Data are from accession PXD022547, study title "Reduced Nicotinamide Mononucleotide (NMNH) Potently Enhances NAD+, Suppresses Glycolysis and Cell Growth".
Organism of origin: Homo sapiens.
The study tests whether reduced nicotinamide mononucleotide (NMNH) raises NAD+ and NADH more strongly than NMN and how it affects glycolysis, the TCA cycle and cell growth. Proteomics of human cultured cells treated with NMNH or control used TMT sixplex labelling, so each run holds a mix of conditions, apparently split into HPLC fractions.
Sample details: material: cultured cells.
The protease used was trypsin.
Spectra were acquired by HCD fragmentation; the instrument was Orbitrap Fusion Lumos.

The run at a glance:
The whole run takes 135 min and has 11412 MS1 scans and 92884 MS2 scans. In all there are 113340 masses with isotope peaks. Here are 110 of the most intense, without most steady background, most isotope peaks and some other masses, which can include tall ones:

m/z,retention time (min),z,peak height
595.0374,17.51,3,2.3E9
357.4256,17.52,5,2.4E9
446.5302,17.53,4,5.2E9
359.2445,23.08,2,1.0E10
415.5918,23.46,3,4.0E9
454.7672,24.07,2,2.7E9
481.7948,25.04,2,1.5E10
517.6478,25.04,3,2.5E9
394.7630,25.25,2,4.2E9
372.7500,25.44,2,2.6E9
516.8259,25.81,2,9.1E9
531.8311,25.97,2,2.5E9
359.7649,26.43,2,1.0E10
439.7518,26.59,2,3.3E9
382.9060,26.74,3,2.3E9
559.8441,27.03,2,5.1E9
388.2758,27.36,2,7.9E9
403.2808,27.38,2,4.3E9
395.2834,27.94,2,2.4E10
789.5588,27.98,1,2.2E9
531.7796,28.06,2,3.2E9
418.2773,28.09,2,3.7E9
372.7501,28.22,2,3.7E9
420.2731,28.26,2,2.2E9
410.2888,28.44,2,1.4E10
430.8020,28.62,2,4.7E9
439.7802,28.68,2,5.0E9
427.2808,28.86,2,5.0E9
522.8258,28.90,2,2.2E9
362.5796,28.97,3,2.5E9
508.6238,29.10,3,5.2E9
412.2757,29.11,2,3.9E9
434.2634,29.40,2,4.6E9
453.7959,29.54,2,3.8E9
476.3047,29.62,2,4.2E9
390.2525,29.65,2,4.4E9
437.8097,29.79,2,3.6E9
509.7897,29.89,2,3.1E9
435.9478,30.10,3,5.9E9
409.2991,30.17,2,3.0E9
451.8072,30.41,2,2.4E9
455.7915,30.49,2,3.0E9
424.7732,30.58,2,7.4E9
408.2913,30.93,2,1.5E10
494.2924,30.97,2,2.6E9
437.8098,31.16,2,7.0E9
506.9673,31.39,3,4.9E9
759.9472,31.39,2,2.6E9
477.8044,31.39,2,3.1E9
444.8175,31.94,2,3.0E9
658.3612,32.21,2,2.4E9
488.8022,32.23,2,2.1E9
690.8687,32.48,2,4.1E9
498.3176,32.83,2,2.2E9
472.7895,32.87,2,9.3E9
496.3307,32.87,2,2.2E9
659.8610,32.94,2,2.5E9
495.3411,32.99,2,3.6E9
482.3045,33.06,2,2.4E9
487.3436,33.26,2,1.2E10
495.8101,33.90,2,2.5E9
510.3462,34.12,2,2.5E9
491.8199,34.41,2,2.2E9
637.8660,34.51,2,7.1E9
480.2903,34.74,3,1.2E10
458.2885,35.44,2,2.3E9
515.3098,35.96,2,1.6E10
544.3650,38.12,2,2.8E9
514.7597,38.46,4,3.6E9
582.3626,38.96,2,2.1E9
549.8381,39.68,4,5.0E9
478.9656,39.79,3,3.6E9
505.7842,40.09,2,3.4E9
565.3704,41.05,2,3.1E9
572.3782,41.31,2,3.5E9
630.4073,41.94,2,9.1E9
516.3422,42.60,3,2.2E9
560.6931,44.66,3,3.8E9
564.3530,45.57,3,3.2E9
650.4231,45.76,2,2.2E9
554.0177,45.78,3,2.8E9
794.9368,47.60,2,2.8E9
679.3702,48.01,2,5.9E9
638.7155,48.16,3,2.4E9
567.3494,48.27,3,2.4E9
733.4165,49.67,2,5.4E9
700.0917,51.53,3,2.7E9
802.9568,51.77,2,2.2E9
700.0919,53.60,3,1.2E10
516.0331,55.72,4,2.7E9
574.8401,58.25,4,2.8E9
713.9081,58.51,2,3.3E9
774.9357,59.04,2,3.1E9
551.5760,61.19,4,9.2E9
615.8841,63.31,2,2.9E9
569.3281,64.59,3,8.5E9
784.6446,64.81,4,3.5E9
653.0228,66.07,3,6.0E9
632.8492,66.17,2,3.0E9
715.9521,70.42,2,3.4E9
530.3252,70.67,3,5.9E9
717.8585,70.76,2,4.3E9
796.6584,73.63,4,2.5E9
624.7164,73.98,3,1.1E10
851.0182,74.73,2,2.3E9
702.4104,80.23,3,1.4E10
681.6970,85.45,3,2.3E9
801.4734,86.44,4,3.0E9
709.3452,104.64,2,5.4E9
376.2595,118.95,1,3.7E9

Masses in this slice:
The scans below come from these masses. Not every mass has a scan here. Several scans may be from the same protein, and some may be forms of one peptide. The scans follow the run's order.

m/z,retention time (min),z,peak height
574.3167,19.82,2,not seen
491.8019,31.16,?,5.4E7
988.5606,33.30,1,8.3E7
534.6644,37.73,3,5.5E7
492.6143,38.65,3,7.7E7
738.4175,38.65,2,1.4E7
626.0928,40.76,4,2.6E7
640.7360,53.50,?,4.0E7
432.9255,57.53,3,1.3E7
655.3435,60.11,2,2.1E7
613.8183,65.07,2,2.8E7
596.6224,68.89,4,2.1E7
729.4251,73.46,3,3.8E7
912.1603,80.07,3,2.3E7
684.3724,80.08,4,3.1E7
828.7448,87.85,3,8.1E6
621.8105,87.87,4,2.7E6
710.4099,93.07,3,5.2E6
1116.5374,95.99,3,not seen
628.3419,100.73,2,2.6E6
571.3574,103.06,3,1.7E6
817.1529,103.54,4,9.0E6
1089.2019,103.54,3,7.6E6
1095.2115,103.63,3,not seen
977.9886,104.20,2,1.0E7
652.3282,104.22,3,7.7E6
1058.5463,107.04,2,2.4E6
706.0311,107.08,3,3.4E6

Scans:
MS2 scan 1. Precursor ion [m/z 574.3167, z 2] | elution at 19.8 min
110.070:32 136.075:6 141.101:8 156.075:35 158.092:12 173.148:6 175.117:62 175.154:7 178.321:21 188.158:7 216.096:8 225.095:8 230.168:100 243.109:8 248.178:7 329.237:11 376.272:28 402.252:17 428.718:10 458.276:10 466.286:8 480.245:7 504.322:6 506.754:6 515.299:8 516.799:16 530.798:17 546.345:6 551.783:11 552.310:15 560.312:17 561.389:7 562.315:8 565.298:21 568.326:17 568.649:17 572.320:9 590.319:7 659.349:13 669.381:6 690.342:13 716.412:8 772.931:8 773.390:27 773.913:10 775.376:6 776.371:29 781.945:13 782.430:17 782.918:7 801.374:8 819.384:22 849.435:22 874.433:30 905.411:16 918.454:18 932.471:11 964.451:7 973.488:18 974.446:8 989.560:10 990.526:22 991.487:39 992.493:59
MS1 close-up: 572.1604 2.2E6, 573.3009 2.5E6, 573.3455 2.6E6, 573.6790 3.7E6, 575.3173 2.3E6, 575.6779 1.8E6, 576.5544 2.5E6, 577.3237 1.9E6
Sequence: [+229.1629]-VENSNTVR
Probability: 99%
Source protein: Zinc finger MYM-type protein 3 (ZMYM3, Q14202)
Fragment ions: 158.092 y1-NH3; 175.117 y1; 230.168 intact tag; 329.237 b1; 458.276 b2; 565.298 parent-H2O²⁺; 572.320 b3; 659.349 b4; 690.342 y6; 773.390 b5; 801.374 y7-H2O; 819.384 y7; 874.433 b6; 973.488 b7

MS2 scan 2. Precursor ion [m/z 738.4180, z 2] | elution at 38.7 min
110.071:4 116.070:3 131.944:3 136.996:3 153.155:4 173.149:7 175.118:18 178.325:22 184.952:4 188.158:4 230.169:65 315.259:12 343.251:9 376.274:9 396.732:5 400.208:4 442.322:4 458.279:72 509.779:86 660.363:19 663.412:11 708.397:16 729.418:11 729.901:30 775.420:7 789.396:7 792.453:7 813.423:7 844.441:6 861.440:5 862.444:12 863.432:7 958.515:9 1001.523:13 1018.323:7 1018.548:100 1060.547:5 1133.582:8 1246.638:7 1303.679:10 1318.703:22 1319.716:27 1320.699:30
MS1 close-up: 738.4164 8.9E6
Sequence: [+229.1629]-LDPEEMK[+229.1629]R
Probability: 95%
Source protein: Mitochondrial import receptor subunit TOM5 homolog (TOMM5, Q8N4H5)
Fragment ions: 175.118 y1; 230.169 intact tag; 315.259 a1; 343.251 b1; 396.732 y4²⁺; 458.279 b2; 509.779 y6²⁺; 663.412 y3; 729.418 parent-H2O²⁺; 729.901 parent-NH3²⁺; 775.420 y4-NH3; 792.453 y4; 813.423 b5; 844.441 int. PEEMK[+229.1629]; 1001.523 y6-NH3; 1018.548 y6; 1133.582 y7

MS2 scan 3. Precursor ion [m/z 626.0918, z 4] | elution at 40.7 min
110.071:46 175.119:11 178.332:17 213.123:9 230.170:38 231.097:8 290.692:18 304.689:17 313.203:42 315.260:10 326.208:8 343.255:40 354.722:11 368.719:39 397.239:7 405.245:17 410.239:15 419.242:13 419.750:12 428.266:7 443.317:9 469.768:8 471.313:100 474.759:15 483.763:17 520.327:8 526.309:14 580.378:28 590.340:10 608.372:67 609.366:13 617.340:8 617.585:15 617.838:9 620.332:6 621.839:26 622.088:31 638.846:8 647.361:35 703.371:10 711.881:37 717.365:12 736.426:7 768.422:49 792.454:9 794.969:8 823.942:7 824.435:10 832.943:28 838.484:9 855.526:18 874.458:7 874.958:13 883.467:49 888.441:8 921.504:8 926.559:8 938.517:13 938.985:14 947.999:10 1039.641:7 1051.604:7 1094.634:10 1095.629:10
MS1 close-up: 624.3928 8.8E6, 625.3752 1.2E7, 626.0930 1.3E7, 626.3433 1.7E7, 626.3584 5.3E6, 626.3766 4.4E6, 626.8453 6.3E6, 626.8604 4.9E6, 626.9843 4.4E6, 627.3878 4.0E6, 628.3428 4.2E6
Sequence: [+229.1629]-LQHQTELENQLEYNK[+229.1629]R
Probability: 99%
Source protein: Serine/threonine-protein kinase TAO3 (TAOK3, Q9H2K8)
Fragment ions: 110.071 H immonium; 175.119 y1; 230.170 intact tag; 231.097 int. TE; 304.689 b3²⁺; 315.260 a1; 343.255 b1; 368.719 b4²⁺; 405.245 y4²⁺; 410.239 b5-H2O²⁺; 419.242 b5²⁺; 443.317 a2; 469.768 y5²⁺; 471.313 b2; 474.759 b6-H2O²⁺; 483.763 b6²⁺; 526.309 y6²⁺; 580.378 a3; 590.340 y7²⁺; 608.372 b3; 621.839 parent-NH3⁴⁺; 622.088 parent-NH3⁴⁺+i; 638.846 y8-NH3²⁺; 647.361 y8²⁺; 703.371 y9-NH3²⁺; 711.881 y9²⁺; 717.365 b10-NH3²⁺; 736.426 b4; 768.422 y10²⁺; 792.454 y4-NH3; 823.942 y11-H2O²⁺; 824.435 y11-NH3²⁺; 832.943 y11²⁺; 874.458 y12-H2O²⁺; 874.958 y12-NH3²⁺; 883.467 y12²⁺; 921.504 y5-NH3; 938.517 y5; 938.985 y13-NH3²⁺; 1051.604 y6

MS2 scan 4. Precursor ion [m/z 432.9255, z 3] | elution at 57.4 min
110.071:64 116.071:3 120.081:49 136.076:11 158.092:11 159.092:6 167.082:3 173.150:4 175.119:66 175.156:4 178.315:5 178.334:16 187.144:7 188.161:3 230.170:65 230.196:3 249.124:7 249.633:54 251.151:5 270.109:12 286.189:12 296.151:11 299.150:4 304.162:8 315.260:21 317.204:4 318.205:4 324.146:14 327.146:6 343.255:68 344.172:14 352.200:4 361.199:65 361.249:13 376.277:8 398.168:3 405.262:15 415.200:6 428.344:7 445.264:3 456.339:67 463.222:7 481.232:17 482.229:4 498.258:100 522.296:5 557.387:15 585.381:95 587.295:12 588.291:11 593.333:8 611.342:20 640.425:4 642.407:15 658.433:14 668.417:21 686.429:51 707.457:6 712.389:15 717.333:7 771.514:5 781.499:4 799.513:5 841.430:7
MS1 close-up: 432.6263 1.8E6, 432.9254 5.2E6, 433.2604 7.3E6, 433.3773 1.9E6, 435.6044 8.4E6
Sequence: [+229.1629]-LLETIHWR
Probability: 99%
Source protein: Zinc finger MYM-type protein 3 (ZMYM3, Q14202)
Fragment ions: 110.071 H immonium; 158.092 y1-NH3; 159.092 W immonium; 175.119 y1; 230.170 intact tag; 249.633 y3²⁺; 251.151 int. IH; 296.151 int. HW-CO; 315.260 a1; 324.146 int. HW; 343.255 b1; 344.172 y2-NH3; 352.200 int. TIH; 361.199 y2; 428.344 a2; 456.339 b2; 481.232 y3-NH3; 498.258 y3; 557.387 a3; 585.381 b3; 593.333 y4-H2O; 611.342 y4; 658.433 a4; 668.417 b4-H2O; 686.429 b4; 712.389 y5; 771.514 a5; 781.499 b5-H2O; 799.513 b5; 841.430 y6

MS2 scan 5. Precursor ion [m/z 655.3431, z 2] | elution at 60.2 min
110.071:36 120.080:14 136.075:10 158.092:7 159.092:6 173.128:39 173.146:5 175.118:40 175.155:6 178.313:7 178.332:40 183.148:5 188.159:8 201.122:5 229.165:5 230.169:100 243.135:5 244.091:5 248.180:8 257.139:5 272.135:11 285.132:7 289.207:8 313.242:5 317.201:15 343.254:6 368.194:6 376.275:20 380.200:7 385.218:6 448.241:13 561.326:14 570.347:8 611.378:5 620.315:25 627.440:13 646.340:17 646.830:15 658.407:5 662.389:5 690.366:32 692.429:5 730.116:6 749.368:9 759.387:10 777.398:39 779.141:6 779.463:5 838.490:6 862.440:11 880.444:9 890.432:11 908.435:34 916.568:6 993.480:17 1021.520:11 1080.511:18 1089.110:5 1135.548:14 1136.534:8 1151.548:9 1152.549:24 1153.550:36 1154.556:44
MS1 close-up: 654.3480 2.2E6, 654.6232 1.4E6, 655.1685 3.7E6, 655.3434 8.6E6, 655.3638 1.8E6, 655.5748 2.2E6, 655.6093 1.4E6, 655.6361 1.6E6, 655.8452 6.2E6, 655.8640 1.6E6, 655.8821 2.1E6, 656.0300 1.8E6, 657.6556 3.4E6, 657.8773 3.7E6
Sequence: [+229.1629]-SMLESMLNR
Probability: 99%
Source protein: Zinc finger MYM-type protein 3 (ZMYM3, Q14202)
Fragment ions: 158.092 y1-NH3; 175.118 y1; 230.169 intact tag; 272.135 y2-NH3; 289.207 a1; 317.201 b1; 385.218 y3-NH3; 448.241 b2; 561.326 b3; 620.315 y5; 646.340 parent-H2O²⁺; 646.830 parent-NH3²⁺; 690.366 b4; 759.387 b5-H2O; 777.398 b5; 862.440 y7; 880.444 a6; 890.432 b6-H2O; 908.435 b6; 993.480 y8; 1021.520 b7

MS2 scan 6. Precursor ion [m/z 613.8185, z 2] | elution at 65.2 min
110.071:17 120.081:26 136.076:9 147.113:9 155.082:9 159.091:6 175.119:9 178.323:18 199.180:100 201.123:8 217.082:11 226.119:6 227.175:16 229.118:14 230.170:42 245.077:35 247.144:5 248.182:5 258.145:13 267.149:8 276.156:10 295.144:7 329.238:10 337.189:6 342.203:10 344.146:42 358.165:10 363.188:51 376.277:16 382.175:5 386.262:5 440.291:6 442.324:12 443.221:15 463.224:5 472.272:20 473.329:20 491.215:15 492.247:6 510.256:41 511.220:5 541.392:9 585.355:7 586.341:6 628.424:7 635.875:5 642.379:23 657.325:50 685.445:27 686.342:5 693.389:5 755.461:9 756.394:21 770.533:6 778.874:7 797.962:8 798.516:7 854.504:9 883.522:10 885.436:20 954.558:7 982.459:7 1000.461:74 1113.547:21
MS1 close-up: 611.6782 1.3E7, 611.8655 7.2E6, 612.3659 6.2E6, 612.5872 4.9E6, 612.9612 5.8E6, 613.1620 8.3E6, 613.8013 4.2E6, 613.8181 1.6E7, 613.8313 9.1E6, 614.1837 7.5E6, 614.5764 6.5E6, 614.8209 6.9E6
Sequence: no confident match

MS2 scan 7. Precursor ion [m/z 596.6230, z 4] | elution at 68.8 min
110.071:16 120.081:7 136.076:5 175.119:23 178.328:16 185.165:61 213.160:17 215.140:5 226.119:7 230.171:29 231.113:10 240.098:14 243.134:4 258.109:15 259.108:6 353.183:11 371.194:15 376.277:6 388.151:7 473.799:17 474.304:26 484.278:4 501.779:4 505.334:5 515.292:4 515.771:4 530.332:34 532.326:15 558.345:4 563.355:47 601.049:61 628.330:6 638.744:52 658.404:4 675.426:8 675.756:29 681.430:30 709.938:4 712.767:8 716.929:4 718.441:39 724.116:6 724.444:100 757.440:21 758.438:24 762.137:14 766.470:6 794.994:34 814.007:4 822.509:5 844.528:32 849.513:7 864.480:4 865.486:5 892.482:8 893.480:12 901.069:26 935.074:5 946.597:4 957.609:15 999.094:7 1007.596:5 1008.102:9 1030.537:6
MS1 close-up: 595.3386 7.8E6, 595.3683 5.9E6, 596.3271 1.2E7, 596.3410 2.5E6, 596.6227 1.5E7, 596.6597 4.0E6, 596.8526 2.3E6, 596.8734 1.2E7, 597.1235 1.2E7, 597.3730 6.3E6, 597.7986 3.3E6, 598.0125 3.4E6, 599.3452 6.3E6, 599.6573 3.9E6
Sequence: VIEQLLVGLK[+229.1629]DK[+229.1629]DTVVR
Probability: 99%
Source protein: Tubulin-specific chaperone D (TBCD, Q9BTW9)
Fragment ions: 175.119 y1; 185.165 a2; 213.160 b2; 215.140 int. IE-CO; 230.171 intact tag; 240.098 int. EQ-H2O; 243.134 int. IE; 258.109 int. EQ; 353.183 int. IEQ-H2O; 371.194 int. IEQ; 473.799 y6²⁺; 474.304 y4; 484.278 int. IEQL; 530.332 y10³⁺; 563.355 y11³⁺; 601.049 y12³⁺; 638.744 y13³⁺; 681.430 y14³⁺; 709.938 y8²⁺; 724.444 y15³⁺; 762.137 y16³⁺; 794.994 y10²⁺; 844.528 y11²⁺; 901.069 y12²⁺; 946.597 y6; 957.609 y13²⁺

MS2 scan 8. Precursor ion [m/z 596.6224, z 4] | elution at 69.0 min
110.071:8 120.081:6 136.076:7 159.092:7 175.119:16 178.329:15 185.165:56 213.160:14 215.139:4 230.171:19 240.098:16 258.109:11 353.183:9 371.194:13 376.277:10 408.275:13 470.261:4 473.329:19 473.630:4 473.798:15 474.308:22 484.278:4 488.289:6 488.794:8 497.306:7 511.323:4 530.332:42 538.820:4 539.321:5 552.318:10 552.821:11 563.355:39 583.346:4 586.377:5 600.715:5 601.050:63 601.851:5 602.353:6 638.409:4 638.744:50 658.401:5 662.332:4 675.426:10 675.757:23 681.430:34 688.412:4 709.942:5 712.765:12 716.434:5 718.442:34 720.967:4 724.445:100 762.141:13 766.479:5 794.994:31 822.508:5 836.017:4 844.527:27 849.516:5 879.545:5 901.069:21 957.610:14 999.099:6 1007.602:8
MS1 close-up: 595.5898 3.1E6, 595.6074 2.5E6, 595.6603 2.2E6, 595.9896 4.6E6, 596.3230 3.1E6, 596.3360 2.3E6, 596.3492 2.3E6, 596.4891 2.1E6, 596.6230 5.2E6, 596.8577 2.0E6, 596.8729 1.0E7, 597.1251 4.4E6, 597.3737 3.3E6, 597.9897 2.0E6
The same precursor as scan 7 and at about the same time. Recurring here: scan 7's y11³⁺, y12²⁺, y12³⁺, y13²⁺, y13³⁺, y14³⁺, y15³⁺ and y16³⁺.
Sequence: VIEQLLVGLK[+229.1629]DK[+229.1629]DTVVR
Probability: 99%
Source protein: Tubulin-specific chaperone D (TBCD, Q9BTW9)
Fragment ions: 175.119 y1; 185.165 a2; 213.160 b2; 230.171 intact tag; 240.098 int. EQ-H2O; 258.109 int. EQ; 353.183 int. IEQ-H2O; 371.194 int. IEQ; 470.261 b4; 473.630 y8³⁺; 473.798 y6²⁺; 474.308 y4; 484.278 int. IEQL; 511.323 y9³⁺; 530.332 y10³⁺; 563.355 y11³⁺; 583.346 b5; 586.377 int. LK[+229.1629]D; 601.050 y12³⁺; 638.744 y13³⁺; 681.430 y14³⁺; 709.942 y8²⁺; 724.445 y15³⁺; 762.141 y16³⁺; 766.479 y9²⁺; 794.994 y10²⁺; 836.017 y11-NH3²⁺; 844.527 y11²⁺; 901.069 y12²⁺; 957.610 y13²⁺

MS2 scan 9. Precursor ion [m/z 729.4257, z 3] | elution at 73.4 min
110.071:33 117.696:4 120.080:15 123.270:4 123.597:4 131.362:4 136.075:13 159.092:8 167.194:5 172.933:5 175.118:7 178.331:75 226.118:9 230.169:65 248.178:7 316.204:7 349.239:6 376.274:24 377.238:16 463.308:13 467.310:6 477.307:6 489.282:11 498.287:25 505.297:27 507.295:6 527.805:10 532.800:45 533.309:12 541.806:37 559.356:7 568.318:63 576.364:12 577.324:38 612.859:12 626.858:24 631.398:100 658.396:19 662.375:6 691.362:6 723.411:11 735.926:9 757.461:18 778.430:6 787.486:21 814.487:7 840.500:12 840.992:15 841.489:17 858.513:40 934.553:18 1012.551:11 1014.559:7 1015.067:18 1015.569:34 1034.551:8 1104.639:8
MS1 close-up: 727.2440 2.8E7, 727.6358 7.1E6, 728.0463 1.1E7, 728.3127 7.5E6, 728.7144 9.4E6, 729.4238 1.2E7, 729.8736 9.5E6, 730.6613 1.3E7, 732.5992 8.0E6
Sequence: [+229.1629]-ILSDVTHSAVFGVPASK[+229.1629]
Probability: 99%
Source protein: AP2-associated protein kinase 1 (AAK1, Q2M2I8)
Fragment ions: 110.071 H immonium; 120.080 F immonium; 230.169 intact tag; 316.204 y4²⁺; 376.274 y1; 463.308 y2; 489.282 b7-H2O²⁺; 498.287 b7²⁺; 532.800 b8-H2O²⁺; 541.806 b8²⁺; 568.318 b9-H2O²⁺; 577.324 b9²⁺; 626.858 b10²⁺; 631.398 y4; 658.396 b4; 723.411 parent-H2O³⁺; 757.461 b5; 778.430 b13²⁺; 787.486 y6; 840.500 b6-H2O; 858.513 b6; 934.553 y7

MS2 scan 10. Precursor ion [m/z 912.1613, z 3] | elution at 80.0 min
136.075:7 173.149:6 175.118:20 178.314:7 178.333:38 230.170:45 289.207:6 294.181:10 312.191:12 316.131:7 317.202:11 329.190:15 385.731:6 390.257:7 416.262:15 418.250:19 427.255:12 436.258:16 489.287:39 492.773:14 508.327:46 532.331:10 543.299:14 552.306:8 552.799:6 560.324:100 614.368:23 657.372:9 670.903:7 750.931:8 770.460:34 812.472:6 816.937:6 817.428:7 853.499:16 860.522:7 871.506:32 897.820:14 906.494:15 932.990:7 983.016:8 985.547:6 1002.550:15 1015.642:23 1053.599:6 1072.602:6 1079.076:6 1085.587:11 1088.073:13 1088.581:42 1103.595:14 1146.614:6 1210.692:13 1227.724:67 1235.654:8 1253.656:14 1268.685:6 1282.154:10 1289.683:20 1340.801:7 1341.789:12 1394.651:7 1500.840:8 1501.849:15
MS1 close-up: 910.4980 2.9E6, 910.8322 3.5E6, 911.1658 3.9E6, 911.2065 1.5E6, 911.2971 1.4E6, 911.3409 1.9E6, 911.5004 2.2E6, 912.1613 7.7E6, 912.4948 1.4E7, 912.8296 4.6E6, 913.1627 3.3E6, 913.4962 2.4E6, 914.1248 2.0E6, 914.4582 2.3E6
Sequence: [+229.1629]-STAAPLTMTMC[+57.0215]LPDLK[+229.1629]EIQR
Probability: 99%
Source protein: GDP-fucose protein O-fucosyltransferase 1 (POFUT1, Q9H488)
Fragment ions: 175.118 y1; 230.170 intact tag; 289.207 a1; 294.181 int. PLT-H2O; 312.191 int. PLT; 317.202 b1; 390.257 a2; 416.262 y3; 418.250 b2; 489.287 b3; 508.327 y6²⁺; 532.331 a4; 560.324 b4; 614.368 y8²⁺; 657.372 b5; 670.903 y9²⁺; 750.931 y10²⁺; 770.460 b6; 812.472 int. PDLK[+229.1629]E; 853.499 b7-H2O; 871.506 b7; 906.494 parent-NH3³⁺; 983.016 y14²⁺; 1002.550 b8; 1015.642 y6; 1079.076 y16-H2O²⁺; 1085.587 b9-H2O; 1088.073 y16²⁺; 1103.595 b9; 1210.692 y8-NH3; 1227.724 y8; 1340.801 y9; 1394.651 b11; 1500.840 y10

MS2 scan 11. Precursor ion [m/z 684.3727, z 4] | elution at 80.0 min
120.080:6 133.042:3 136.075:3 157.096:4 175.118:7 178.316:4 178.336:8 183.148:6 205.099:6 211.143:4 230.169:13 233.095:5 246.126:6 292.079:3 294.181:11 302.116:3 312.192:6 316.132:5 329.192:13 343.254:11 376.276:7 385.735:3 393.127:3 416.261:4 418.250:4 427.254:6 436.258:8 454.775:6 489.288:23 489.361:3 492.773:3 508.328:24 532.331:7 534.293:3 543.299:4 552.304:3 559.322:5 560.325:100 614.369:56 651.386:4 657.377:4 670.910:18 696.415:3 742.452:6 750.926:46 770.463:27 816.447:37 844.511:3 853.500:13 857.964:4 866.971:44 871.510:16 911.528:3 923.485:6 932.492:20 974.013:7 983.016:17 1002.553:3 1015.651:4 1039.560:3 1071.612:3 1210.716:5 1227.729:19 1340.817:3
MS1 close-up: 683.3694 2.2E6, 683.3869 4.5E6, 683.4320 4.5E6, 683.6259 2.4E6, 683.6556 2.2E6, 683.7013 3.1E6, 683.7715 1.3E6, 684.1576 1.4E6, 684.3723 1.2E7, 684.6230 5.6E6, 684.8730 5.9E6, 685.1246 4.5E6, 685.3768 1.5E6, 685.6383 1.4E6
The same neutral mass as scan 10, at another charge and at about the same time. Recurring here: that scan's y6, y6²⁺, y8, y8²⁺, y9, y9²⁺, y10²⁺ and y14²⁺.
Sequence: [+229.1629]-STAAPLTMTMC[+57.0215]LPDLK[+229.1629]EIQR
Probability: 99%
Source protein: GDP-fucose protein O-fucosyltransferase 1 (POFUT1, Q9H488)
Fragment ions: 133.042 C(cam) immonium; 175.118 y1; 183.148 int. PL-CO; 205.099 int. TM-CO; 211.143 int. PL; 230.169 intact tag; 233.095 int. TM; 292.079 int. MC[+57.0215]; 294.181 int. PLT-H2O; 312.192 int. PLT; 393.127 int. TMC[+57.0215]; 416.261 y3; 418.250 b2; 489.288 b3; 508.328 y6²⁺; 532.331 a4; 560.325 b4; 614.369 y8²⁺; 657.377 b5; 670.910 y9²⁺; 750.926 y10²⁺; 770.463 b6; 816.447 y11²⁺; 853.500 b7-H2O; 857.964 y12-H2O²⁺; 866.971 y12²⁺; 871.510 b7; 923.485 y13-H2O²⁺; 932.492 y13²⁺; 974.013 y14-H2O²⁺; 983.016 y14²⁺; 1002.553 b8; 1015.651 y6; 1039.560 y15²⁺; 1227.729 y8; 1340.817 y9

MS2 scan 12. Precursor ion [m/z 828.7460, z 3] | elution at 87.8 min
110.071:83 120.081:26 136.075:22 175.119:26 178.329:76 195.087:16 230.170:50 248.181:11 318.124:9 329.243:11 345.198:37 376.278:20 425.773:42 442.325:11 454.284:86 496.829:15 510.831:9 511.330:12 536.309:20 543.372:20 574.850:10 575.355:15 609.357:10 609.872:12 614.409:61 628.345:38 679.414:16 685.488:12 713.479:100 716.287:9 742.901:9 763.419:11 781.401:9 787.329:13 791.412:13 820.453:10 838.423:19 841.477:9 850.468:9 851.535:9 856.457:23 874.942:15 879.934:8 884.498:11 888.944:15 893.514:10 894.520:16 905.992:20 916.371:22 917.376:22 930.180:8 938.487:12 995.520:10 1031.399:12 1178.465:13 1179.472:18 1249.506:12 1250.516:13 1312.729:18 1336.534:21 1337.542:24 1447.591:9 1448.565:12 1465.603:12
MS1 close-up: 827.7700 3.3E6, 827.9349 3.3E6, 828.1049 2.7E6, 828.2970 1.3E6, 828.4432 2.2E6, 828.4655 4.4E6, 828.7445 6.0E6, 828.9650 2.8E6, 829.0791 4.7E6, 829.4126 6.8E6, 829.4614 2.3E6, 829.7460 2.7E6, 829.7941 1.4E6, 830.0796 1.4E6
Sequence: [+229.1629]-VLTAVHGIQSAFDEAMSYC[+57.0215]R
Probability: 99%
Source protein: Mediator of RNA polymerase II transcription subunit 6 (MED6, O75586)
Fragment ions: 110.071 H immonium; 120.081 F immonium; 136.075 Y immonium; 175.119 y1; 195.087 int. HG; 230.170 intact tag; 318.124 y2-NH3; 329.243 b1; 425.773 b6²⁺; 442.325 b2; 454.284 b7²⁺; 510.831 b8²⁺; 543.372 b3; 574.850 b9²⁺; 614.409 b4; 685.488 a5; 713.479 b5; 716.287 y5; 787.329 y6; 916.371 y7; 917.376 y7+i; 1031.399 y8; 1178.465 y9; 1179.472 y9+i; 1249.506 y10; 1250.516 y10+i; 1336.534 y11; 1337.542 y11+i

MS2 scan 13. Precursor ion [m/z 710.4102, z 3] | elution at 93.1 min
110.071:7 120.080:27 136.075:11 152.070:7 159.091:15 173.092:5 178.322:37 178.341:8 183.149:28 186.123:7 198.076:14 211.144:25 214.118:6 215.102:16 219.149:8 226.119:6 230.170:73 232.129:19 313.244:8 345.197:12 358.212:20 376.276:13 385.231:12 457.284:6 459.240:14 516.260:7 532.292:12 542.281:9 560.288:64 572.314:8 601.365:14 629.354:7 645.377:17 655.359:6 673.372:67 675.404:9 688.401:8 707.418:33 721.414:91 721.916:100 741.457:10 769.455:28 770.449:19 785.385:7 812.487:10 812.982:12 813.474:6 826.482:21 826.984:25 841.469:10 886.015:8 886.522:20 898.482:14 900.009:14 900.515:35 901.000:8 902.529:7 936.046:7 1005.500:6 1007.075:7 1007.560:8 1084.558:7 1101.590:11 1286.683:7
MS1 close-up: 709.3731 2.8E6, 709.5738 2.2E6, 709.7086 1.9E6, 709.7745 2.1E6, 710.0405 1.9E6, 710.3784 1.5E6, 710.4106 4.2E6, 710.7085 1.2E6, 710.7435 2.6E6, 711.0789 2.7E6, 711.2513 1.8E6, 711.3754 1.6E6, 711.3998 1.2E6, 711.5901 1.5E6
Sequence: none found

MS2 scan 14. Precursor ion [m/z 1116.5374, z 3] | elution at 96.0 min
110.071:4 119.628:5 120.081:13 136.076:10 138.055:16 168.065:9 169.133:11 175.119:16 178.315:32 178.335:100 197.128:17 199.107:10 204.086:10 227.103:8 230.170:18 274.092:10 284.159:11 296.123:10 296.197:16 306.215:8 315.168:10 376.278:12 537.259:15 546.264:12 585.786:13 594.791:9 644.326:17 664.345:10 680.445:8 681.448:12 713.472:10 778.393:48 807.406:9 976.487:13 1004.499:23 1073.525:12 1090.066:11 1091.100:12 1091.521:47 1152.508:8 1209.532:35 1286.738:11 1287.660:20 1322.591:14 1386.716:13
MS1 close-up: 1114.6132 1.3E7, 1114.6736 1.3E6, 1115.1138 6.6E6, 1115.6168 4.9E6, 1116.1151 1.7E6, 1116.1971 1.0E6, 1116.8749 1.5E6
Sequence: [+229.1629]-YPSSNPESPVVIFYSEIGSEEFSNFHR
Probability: 90%
Source protein: UDP-glucose:glycoprotein glucosyltransferase 1 (UGGT1, Q9NYU2)
Fragment ions: 110.071 H immonium; 120.081 F immonium; 136.076 Y immonium; 175.119 y1; 230.170 intact tag; 284.159 int. SPV; 296.197 int. PVV; 664.345 b4; 778.393 b5; 1004.499 b7; 1073.525 b8-H2O; 1091.521 b8; 1152.508 y9; 1209.532 y10; 1287.660 b10; 1386.716 b11

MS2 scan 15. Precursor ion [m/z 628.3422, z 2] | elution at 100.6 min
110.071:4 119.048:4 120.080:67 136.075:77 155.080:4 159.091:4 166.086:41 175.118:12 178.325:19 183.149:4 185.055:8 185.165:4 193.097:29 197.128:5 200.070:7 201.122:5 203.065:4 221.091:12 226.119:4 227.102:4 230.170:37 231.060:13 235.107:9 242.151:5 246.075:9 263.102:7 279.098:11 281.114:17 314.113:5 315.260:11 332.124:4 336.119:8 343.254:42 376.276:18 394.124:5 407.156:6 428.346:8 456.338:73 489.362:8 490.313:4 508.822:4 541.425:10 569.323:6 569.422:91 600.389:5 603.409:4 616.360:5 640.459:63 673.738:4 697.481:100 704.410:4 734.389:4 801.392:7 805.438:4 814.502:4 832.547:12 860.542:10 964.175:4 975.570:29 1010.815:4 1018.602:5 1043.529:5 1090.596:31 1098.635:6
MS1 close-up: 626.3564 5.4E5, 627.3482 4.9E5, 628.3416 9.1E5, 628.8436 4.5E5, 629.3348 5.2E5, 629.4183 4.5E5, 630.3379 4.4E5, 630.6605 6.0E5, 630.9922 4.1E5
Sequence: [+229.1629]-LLLAGYDDF
Probability: 99%
Source protein: Guanine nucleotide-binding protein G(I)/G(S)/G(T) subunit beta-1 (GNB1, P62873) (or a close relative)
Fragment ions: 120.080 F immonium; 136.075 Y immonium; 166.086 y1; 193.097 int. GY-CO; 203.065 int. DD-CO; 221.091 int. GY; 230.170 intact tag; 231.060 int. DD; 242.151 int. LAG; 263.102 y2-H2O; 279.098 int. YD; 281.114 y2; 315.260 a1; 336.119 int. GYD; 343.254 b1; 394.124 int. YDD; 407.156 int. AGYD; 428.346 a2; 456.338 b2; 541.425 a3; 569.422 b3; 640.459 b4; 697.481 b5; 832.547 a6; 860.542 b6; 975.570 b7; 1090.596 b8

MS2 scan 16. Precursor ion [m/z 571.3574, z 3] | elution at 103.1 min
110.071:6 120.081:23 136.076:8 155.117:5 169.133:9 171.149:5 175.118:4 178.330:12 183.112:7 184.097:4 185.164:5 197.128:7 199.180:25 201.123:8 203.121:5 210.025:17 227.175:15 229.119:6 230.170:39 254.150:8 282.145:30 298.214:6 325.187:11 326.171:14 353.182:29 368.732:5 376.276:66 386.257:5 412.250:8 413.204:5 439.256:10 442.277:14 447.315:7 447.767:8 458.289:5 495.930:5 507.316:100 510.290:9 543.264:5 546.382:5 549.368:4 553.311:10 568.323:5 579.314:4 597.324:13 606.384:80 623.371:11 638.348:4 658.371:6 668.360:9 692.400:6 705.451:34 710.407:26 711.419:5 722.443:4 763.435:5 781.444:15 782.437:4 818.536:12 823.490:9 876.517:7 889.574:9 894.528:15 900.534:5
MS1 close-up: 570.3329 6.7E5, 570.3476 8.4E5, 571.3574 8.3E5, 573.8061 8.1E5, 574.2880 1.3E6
Sequence: ILASPVELALVVMK[+229.1629]
Probability: 99%
Source protein: UDP-glucose:glycoprotein glucosyltransferase 1 (UGGT1, Q9NYU2)
Fragment ions: 169.133 int. PV-CO; 197.128 int. PV; 199.180 a2; 201.123 int. VE-CO; 227.175 b2; 229.119 int. VE; 230.170 intact tag; 298.214 b3; 326.171 int. PVE; 376.276 y1; 413.204 int. SPVE; 439.256 int. PVEL; 507.316 y2; 510.290 int. PVELA; 606.384 y3; 623.371 int. PVELAL; 692.400 b7-H2O; 705.451 y4; 710.407 b7; 818.536 y5; 823.490 b8; 876.517 b9-H2O; 889.574 y6; 894.528 b9

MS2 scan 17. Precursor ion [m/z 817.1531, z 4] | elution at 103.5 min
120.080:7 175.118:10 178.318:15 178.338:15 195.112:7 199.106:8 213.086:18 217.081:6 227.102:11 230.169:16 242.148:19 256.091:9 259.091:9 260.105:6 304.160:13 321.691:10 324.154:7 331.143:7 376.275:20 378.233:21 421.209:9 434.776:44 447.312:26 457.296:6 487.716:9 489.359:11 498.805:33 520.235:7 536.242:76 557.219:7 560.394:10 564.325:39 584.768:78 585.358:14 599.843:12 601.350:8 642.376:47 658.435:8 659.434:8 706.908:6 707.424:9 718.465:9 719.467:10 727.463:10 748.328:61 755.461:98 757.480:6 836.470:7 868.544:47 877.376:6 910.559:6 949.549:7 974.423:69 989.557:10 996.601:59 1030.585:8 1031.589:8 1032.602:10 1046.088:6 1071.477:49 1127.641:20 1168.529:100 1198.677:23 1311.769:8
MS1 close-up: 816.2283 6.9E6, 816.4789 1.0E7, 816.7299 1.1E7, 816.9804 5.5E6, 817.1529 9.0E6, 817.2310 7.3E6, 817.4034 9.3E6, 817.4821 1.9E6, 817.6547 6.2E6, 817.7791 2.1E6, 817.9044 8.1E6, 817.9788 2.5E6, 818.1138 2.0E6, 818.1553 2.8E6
Sequence: [+229.1629]-NLQGLLQMAITAGSEEPDPPPEPMSEER
Probability: 99%
Source protein: Hsp70-binding protein 1 (HSPBP1, Q9NZL4)
Fragment ions: 175.118 y1; 195.112 int. PP; 199.106 int. EP-CO; 213.086 int. PD; 217.081 int. SE; 227.102 int. EP; 230.169 intact tag; 242.148 int. LQ; 259.091 int. EE; 260.105 int. QM; 304.160 y2; 324.154 int. PPE; 331.143 int. QMA; 421.209 int. PPPE; 457.296 b2; 487.716 y8²⁺; 520.235 y4; 536.242 y9²⁺; 584.768 y10²⁺; 585.358 b3; 642.376 b4; 727.463 a5; 748.328 y6; 755.461 b5; 868.544 b6; 877.376 y7; 974.423 y8; 996.601 b7; 1071.477 y9; 1127.641 b8; 1168.529 y10; 1198.677 b9; 1311.769 b10

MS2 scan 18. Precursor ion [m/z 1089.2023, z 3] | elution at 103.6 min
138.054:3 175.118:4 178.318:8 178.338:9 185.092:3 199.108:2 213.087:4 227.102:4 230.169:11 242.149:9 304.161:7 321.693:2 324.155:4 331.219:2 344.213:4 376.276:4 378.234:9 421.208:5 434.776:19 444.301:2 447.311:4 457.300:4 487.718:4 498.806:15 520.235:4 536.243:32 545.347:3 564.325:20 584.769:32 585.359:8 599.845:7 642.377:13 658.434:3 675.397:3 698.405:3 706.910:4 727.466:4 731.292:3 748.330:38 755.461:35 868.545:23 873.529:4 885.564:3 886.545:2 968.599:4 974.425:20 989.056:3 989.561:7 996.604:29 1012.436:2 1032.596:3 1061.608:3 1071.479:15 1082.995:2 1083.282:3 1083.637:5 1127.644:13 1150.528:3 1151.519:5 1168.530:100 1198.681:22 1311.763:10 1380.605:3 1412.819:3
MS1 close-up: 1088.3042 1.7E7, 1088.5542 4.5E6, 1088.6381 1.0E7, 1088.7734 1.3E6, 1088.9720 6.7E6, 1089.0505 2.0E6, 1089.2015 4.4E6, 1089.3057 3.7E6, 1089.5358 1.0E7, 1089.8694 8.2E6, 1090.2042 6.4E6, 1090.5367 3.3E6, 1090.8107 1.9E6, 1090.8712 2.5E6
The same neutral mass as scan 17, in a different charge state and at about the same time. Recurring here: that scan's y4, y6, y8, y8²⁺, y9, y9²⁺, y10 and y10²⁺.
Sequence: [+229.1629]-NLQGLLQMAITAGSEEPDPPPEPMSEER
Probability: 99%
Source protein: Hsp70-binding protein 1 (HSPBP1, Q9NZL4)
Fragment ions: 175.118 y1; 185.092 int. PD-CO; 199.108 int. EP-CO; 213.087 int. PD; 227.102 int. EP; 230.169 intact tag; 242.149 int. LQ; 304.161 y2; 324.155 int. PPE; 344.213 b1; 421.208 int. PPPE; 457.300 b2; 487.718 y8²⁺; 520.235 y4; 536.243 y9²⁺; 584.769 y10²⁺; 585.359 b3; 642.377 b4; 727.466 a5; 748.330 y6; 755.461 b5; 868.545 b6; 974.425 y8; 996.604 b7; 1071.479 y9; 1127.644 b8; 1150.528 y10-H2O; 1168.530 y10; 1198.681 b9; 1311.763 b10; 1380.605 y12; 1412.819 b11

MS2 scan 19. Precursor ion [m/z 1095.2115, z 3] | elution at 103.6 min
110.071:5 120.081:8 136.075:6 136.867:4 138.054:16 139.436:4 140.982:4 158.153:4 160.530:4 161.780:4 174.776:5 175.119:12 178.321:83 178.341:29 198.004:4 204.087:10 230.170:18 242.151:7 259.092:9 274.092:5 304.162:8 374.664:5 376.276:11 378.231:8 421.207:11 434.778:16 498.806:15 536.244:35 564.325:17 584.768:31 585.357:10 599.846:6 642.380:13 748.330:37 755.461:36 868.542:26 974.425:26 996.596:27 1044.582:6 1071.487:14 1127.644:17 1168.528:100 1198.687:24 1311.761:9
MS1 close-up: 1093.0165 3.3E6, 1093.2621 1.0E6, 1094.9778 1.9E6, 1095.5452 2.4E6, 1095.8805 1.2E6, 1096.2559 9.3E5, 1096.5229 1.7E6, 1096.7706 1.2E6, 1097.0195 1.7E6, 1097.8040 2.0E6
Sequence: [+229.1629]-NLQGLLQMAITAGSEEP[+15.9949]DPPPEPMSEER at M+2
Probability: 90%
Source protein: Hsp70-binding protein 1 (HSPBP1, Q9NZL4)
Fragment ions: 175.119 y1; 230.170 intact tag; 242.151 int. LQ; 259.092 int. EE; 304.162 y2; 374.664 y6²⁺; 421.207 int. PPPE; 536.244 y9²⁺; 584.768 y10²⁺; 585.357 b3; 642.380 b4; 748.330 y6; 755.461 b5; 868.542 b6; 974.425 y8; 996.596 b7; 1071.487 y9; 1127.644 b8; 1168.528 y10; 1198.687 b9; 1311.761 b10

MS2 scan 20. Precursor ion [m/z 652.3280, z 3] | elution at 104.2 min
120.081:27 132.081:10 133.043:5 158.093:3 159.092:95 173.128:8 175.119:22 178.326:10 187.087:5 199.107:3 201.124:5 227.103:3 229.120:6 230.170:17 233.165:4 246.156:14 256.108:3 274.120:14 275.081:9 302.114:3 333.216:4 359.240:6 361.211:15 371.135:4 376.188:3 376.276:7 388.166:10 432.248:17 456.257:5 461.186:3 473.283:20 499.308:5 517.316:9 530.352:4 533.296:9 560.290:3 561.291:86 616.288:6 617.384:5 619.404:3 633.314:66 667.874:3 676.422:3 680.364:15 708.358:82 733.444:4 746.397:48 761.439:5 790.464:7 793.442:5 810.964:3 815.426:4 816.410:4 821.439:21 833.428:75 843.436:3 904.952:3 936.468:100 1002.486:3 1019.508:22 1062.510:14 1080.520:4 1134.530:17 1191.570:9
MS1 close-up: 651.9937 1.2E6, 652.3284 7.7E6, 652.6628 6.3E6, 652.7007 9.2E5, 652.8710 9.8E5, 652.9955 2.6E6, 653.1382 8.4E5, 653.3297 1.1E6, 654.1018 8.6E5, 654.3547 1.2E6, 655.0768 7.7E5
Sequence: [+229.1629]-MAEFLDWSLC[+57.0215]NLAR
Probability: 99%
Source protein: Tubulin-specific chaperone D (TBCD, Q9BTW9)
Fragment ions: 120.081 F immonium; 133.043 C(cam) immonium; 158.093 y1-NH3; 159.092 W immonium; 173.128 int. SL-CO; 175.119 y1; 201.124 int. SL; 229.120 int. LD; 230.170 intact tag; 246.156 y2; 256.108 int. WS-H2O; 274.120 int. WS; 275.081 int. C[+57.0215]N; 302.114 int. DW; 333.216 a1; 359.240 y3; 361.211 b1; 376.188 int. FLD; 388.166 int. LC[+57.0215]N; 432.248 b2; 456.257 y4-NH3; 473.283 y4; 533.296 a3; 561.291 b3; 616.288 y5-NH3; 633.314 y5; 680.364 a4; 708.358 b4; 746.397 y6; 815.426 y7-H2O; 816.410 y7-NH3; 821.439 b5; 833.428 y7; 936.468 b6; 1002.486 y8-NH3; 1019.508 y8; 1134.530 y9; 1191.570 b8-H2O

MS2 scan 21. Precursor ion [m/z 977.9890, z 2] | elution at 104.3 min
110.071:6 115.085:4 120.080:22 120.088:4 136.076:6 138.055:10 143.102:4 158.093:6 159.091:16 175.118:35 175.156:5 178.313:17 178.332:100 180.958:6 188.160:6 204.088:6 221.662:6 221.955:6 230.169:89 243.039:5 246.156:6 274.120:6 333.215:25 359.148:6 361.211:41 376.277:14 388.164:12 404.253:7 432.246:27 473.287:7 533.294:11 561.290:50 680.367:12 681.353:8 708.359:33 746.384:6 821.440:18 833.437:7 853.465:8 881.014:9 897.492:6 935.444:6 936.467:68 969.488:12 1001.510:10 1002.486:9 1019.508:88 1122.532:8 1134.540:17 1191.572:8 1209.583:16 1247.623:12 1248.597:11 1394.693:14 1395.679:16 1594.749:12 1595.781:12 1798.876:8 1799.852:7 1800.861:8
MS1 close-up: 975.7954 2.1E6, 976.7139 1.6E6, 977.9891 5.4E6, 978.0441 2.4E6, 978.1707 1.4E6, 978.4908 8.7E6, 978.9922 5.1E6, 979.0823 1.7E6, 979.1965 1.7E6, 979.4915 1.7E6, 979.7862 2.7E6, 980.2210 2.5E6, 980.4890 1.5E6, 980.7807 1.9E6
Same neutral mass as scan 20, in a different charge state and at about the same time. Shared peaks include scan 20's b6, y1, y2, y4, y6, y7, y8 and y9.
Sequence: [+229.1629]-MAEFLDWSLC[+57.0215]NLAR
Probability: 99%
Source protein: Tubulin-specific chaperone D (TBCD, Q9BTW9)
Fragment ions: 120.080 F immonium; 158.093 y1-NH3; 159.091 W immonium; 175.118 y1; 230.169 intact tag; 246.156 y2; 274.120 int. WS; 333.215 a1; 361.211 b1; 388.164 int. LC[+57.0215]N; 404.253 a2; 432.246 b2; 473.287 y4; 533.294 a3; 561.290 b3; 680.367 a4; 708.359 b4; 746.384 y6; 821.440 b5; 833.437 y7; 936.467 b6; 969.488 parent-NH3²⁺; 1001.510 y8-H2O; 1002.486 y8-NH3; 1019.508 y8; 1122.532 b7; 1134.540 y9; 1191.572 b8-H2O; 1209.583 b8; 1247.623 y10; 1394.693 y11; 1594.749 y13

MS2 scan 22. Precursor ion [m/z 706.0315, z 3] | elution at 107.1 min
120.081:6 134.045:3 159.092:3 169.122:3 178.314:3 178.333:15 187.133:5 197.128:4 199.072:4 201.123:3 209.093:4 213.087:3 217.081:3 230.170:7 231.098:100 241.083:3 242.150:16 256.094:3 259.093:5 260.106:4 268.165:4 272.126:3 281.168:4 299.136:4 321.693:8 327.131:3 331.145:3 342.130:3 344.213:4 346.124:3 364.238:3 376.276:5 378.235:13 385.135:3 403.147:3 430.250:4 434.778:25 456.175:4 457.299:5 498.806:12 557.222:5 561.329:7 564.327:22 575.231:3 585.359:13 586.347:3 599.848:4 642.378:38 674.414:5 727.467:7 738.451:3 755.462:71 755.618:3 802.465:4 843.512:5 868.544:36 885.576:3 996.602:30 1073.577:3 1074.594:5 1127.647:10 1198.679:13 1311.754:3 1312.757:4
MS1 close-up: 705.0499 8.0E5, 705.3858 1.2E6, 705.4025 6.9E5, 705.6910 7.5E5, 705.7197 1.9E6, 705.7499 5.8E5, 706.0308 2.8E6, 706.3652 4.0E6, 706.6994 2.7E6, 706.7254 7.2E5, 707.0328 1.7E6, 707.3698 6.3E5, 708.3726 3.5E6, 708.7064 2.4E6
Compared with scan 17, this peptide measures about 1149.51 Da lighter. The peaks in common include that scan's b3, b4, b5, b6, b7, b8, b9 and b10.
Sequence: [+229.1629]-NLQGLLQMAITAGSEEPD
Probability: 99%
Source protein: Hsp70-binding protein 1 (HSPBP1, Q9NZL4)
Fragment ions: 134.045 y1; 199.072 int. SE-H2O; 213.087 y2-H2O; 217.081 int. SE; 230.170 intact tag; 231.098 y2; 241.083 int. EE-H2O; 242.150 int. LQ; 259.093 int. EE; 260.106 int. QM; 331.145 int. QMA; 342.130 y3-H2O; 344.213 b1; 346.124 int. SEE; 403.147 int. GSEE; 457.299 b2; 585.359 b3; 642.378 b4; 727.467 a5; 755.462 b5; 868.544 b6; 996.602 b7; 1127.647 b8; 1198.679 b9; 1311.754 b10; 1312.757 b10+i

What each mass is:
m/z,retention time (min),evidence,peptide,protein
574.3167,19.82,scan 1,[+229.1629]-VENSNTVR,ZMYM3
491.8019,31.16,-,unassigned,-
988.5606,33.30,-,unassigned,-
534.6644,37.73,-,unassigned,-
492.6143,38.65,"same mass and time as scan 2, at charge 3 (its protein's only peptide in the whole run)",[+229.1629]-LDPEEMK[+229.1629]R,TOMM5 (rests on one peptide)
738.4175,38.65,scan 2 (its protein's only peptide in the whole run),[+229.1629]-LDPEEMK[+229.1629]R,TOMM5 (rests on one peptide)
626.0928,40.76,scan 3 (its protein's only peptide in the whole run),[+229.1629]-LQHQTELENQLEYNK[+229.1629]R,TAOK3 (rests on one peptide)
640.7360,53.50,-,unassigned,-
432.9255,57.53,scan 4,[+229.1629]-LLETIHWR,ZMYM3
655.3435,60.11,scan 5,[+229.1629]-SMLESMLNR,ZMYM3
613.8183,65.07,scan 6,unassigned,-
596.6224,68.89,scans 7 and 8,VIEQLLVGLK[+229.1629]DK[+229.1629]DTVVR,TBCD
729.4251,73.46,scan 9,[+229.1629]-ILSDVTHSAVFGVPASK[+229.1629],AAK1
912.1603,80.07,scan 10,[+229.1629]-STAAPLTMTMC[+57.0215]LPDLK[+229.1629]EIQR,POFUT1
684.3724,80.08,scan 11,[+229.1629]-STAAPLTMTMC[+57.0215]LPDLK[+229.1629]EIQR,POFUT1
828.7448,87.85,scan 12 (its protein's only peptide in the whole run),[+229.1629]-VLTAVHGIQSAFDEAMSYC[+57.0215]R,MED6 (rests on one peptide)
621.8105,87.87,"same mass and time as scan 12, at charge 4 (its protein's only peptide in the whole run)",[+229.1629]-VLTAVHGIQSAFDEAMSYC[+57.0215]R,MED6 (rests on one peptide)
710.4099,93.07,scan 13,unassigned,-
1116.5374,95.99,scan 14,[+229.1629]-YPSSNPESPVVIFYSEIGSEEFSNFHR,UGGT1
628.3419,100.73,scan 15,[+229.1629]-LLLAGYDDF,GNB1 (or a close relative)
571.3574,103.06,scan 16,ILASPVELALVVMK[+229.1629],UGGT1
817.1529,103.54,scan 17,[+229.1629]-NLQGLLQMAITAGSEEPDPPPEPMSEER,HSPBP1
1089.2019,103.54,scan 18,[+229.1629]-NLQGLLQMAITAGSEEPDPPPEPMSEER,HSPBP1
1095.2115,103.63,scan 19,[+229.1629]-NLQGLLQMAITAGSEEP[+15.9949]DPPPEPMSEER at M+2,HSPBP1
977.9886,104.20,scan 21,[+229.1629]-MAEFLDWSLC[+57.0215]NLAR,TBCD
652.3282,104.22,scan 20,[+229.1629]-MAEFLDWSLC[+57.0215]NLAR,TBCD
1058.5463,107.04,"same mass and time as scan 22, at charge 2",[+229.1629]-NLQGLLQMAITAGSEEPD,HSPBP1
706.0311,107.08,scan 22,[+229.1629]-NLQGLLQMAITAGSEEPD,HSPBP1

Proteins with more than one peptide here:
- Scans 1, 4 and 5: 3 peptides of Zinc finger MYM-type protein 3 (ZMYM3, Q14202). These scans cover residues 729-736, 787-794 and 1342-1350 of its 1370 residues.
- Scans 7, 8, 20 and 21: 2 peptides of Tubulin-specific chaperone D (TBCD, Q9BTW9). These scans cover residues 225-238 and 361-377 of its 1192 residues.
- Scans 14 and 16: 2 peptides of UDP-glucose:glycoprotein glucosyltransferase 1 (UGGT1, Q9NYU2). These scans cover residues 186-212 and 334-347 of its 1555 residues.
- Scans 17, 18, 19 and 22: 2 peptides of Hsp70-binding protein 1 (HSPBP1, Q9NZL4). These scans cover residues 44-71 of its 359 residues.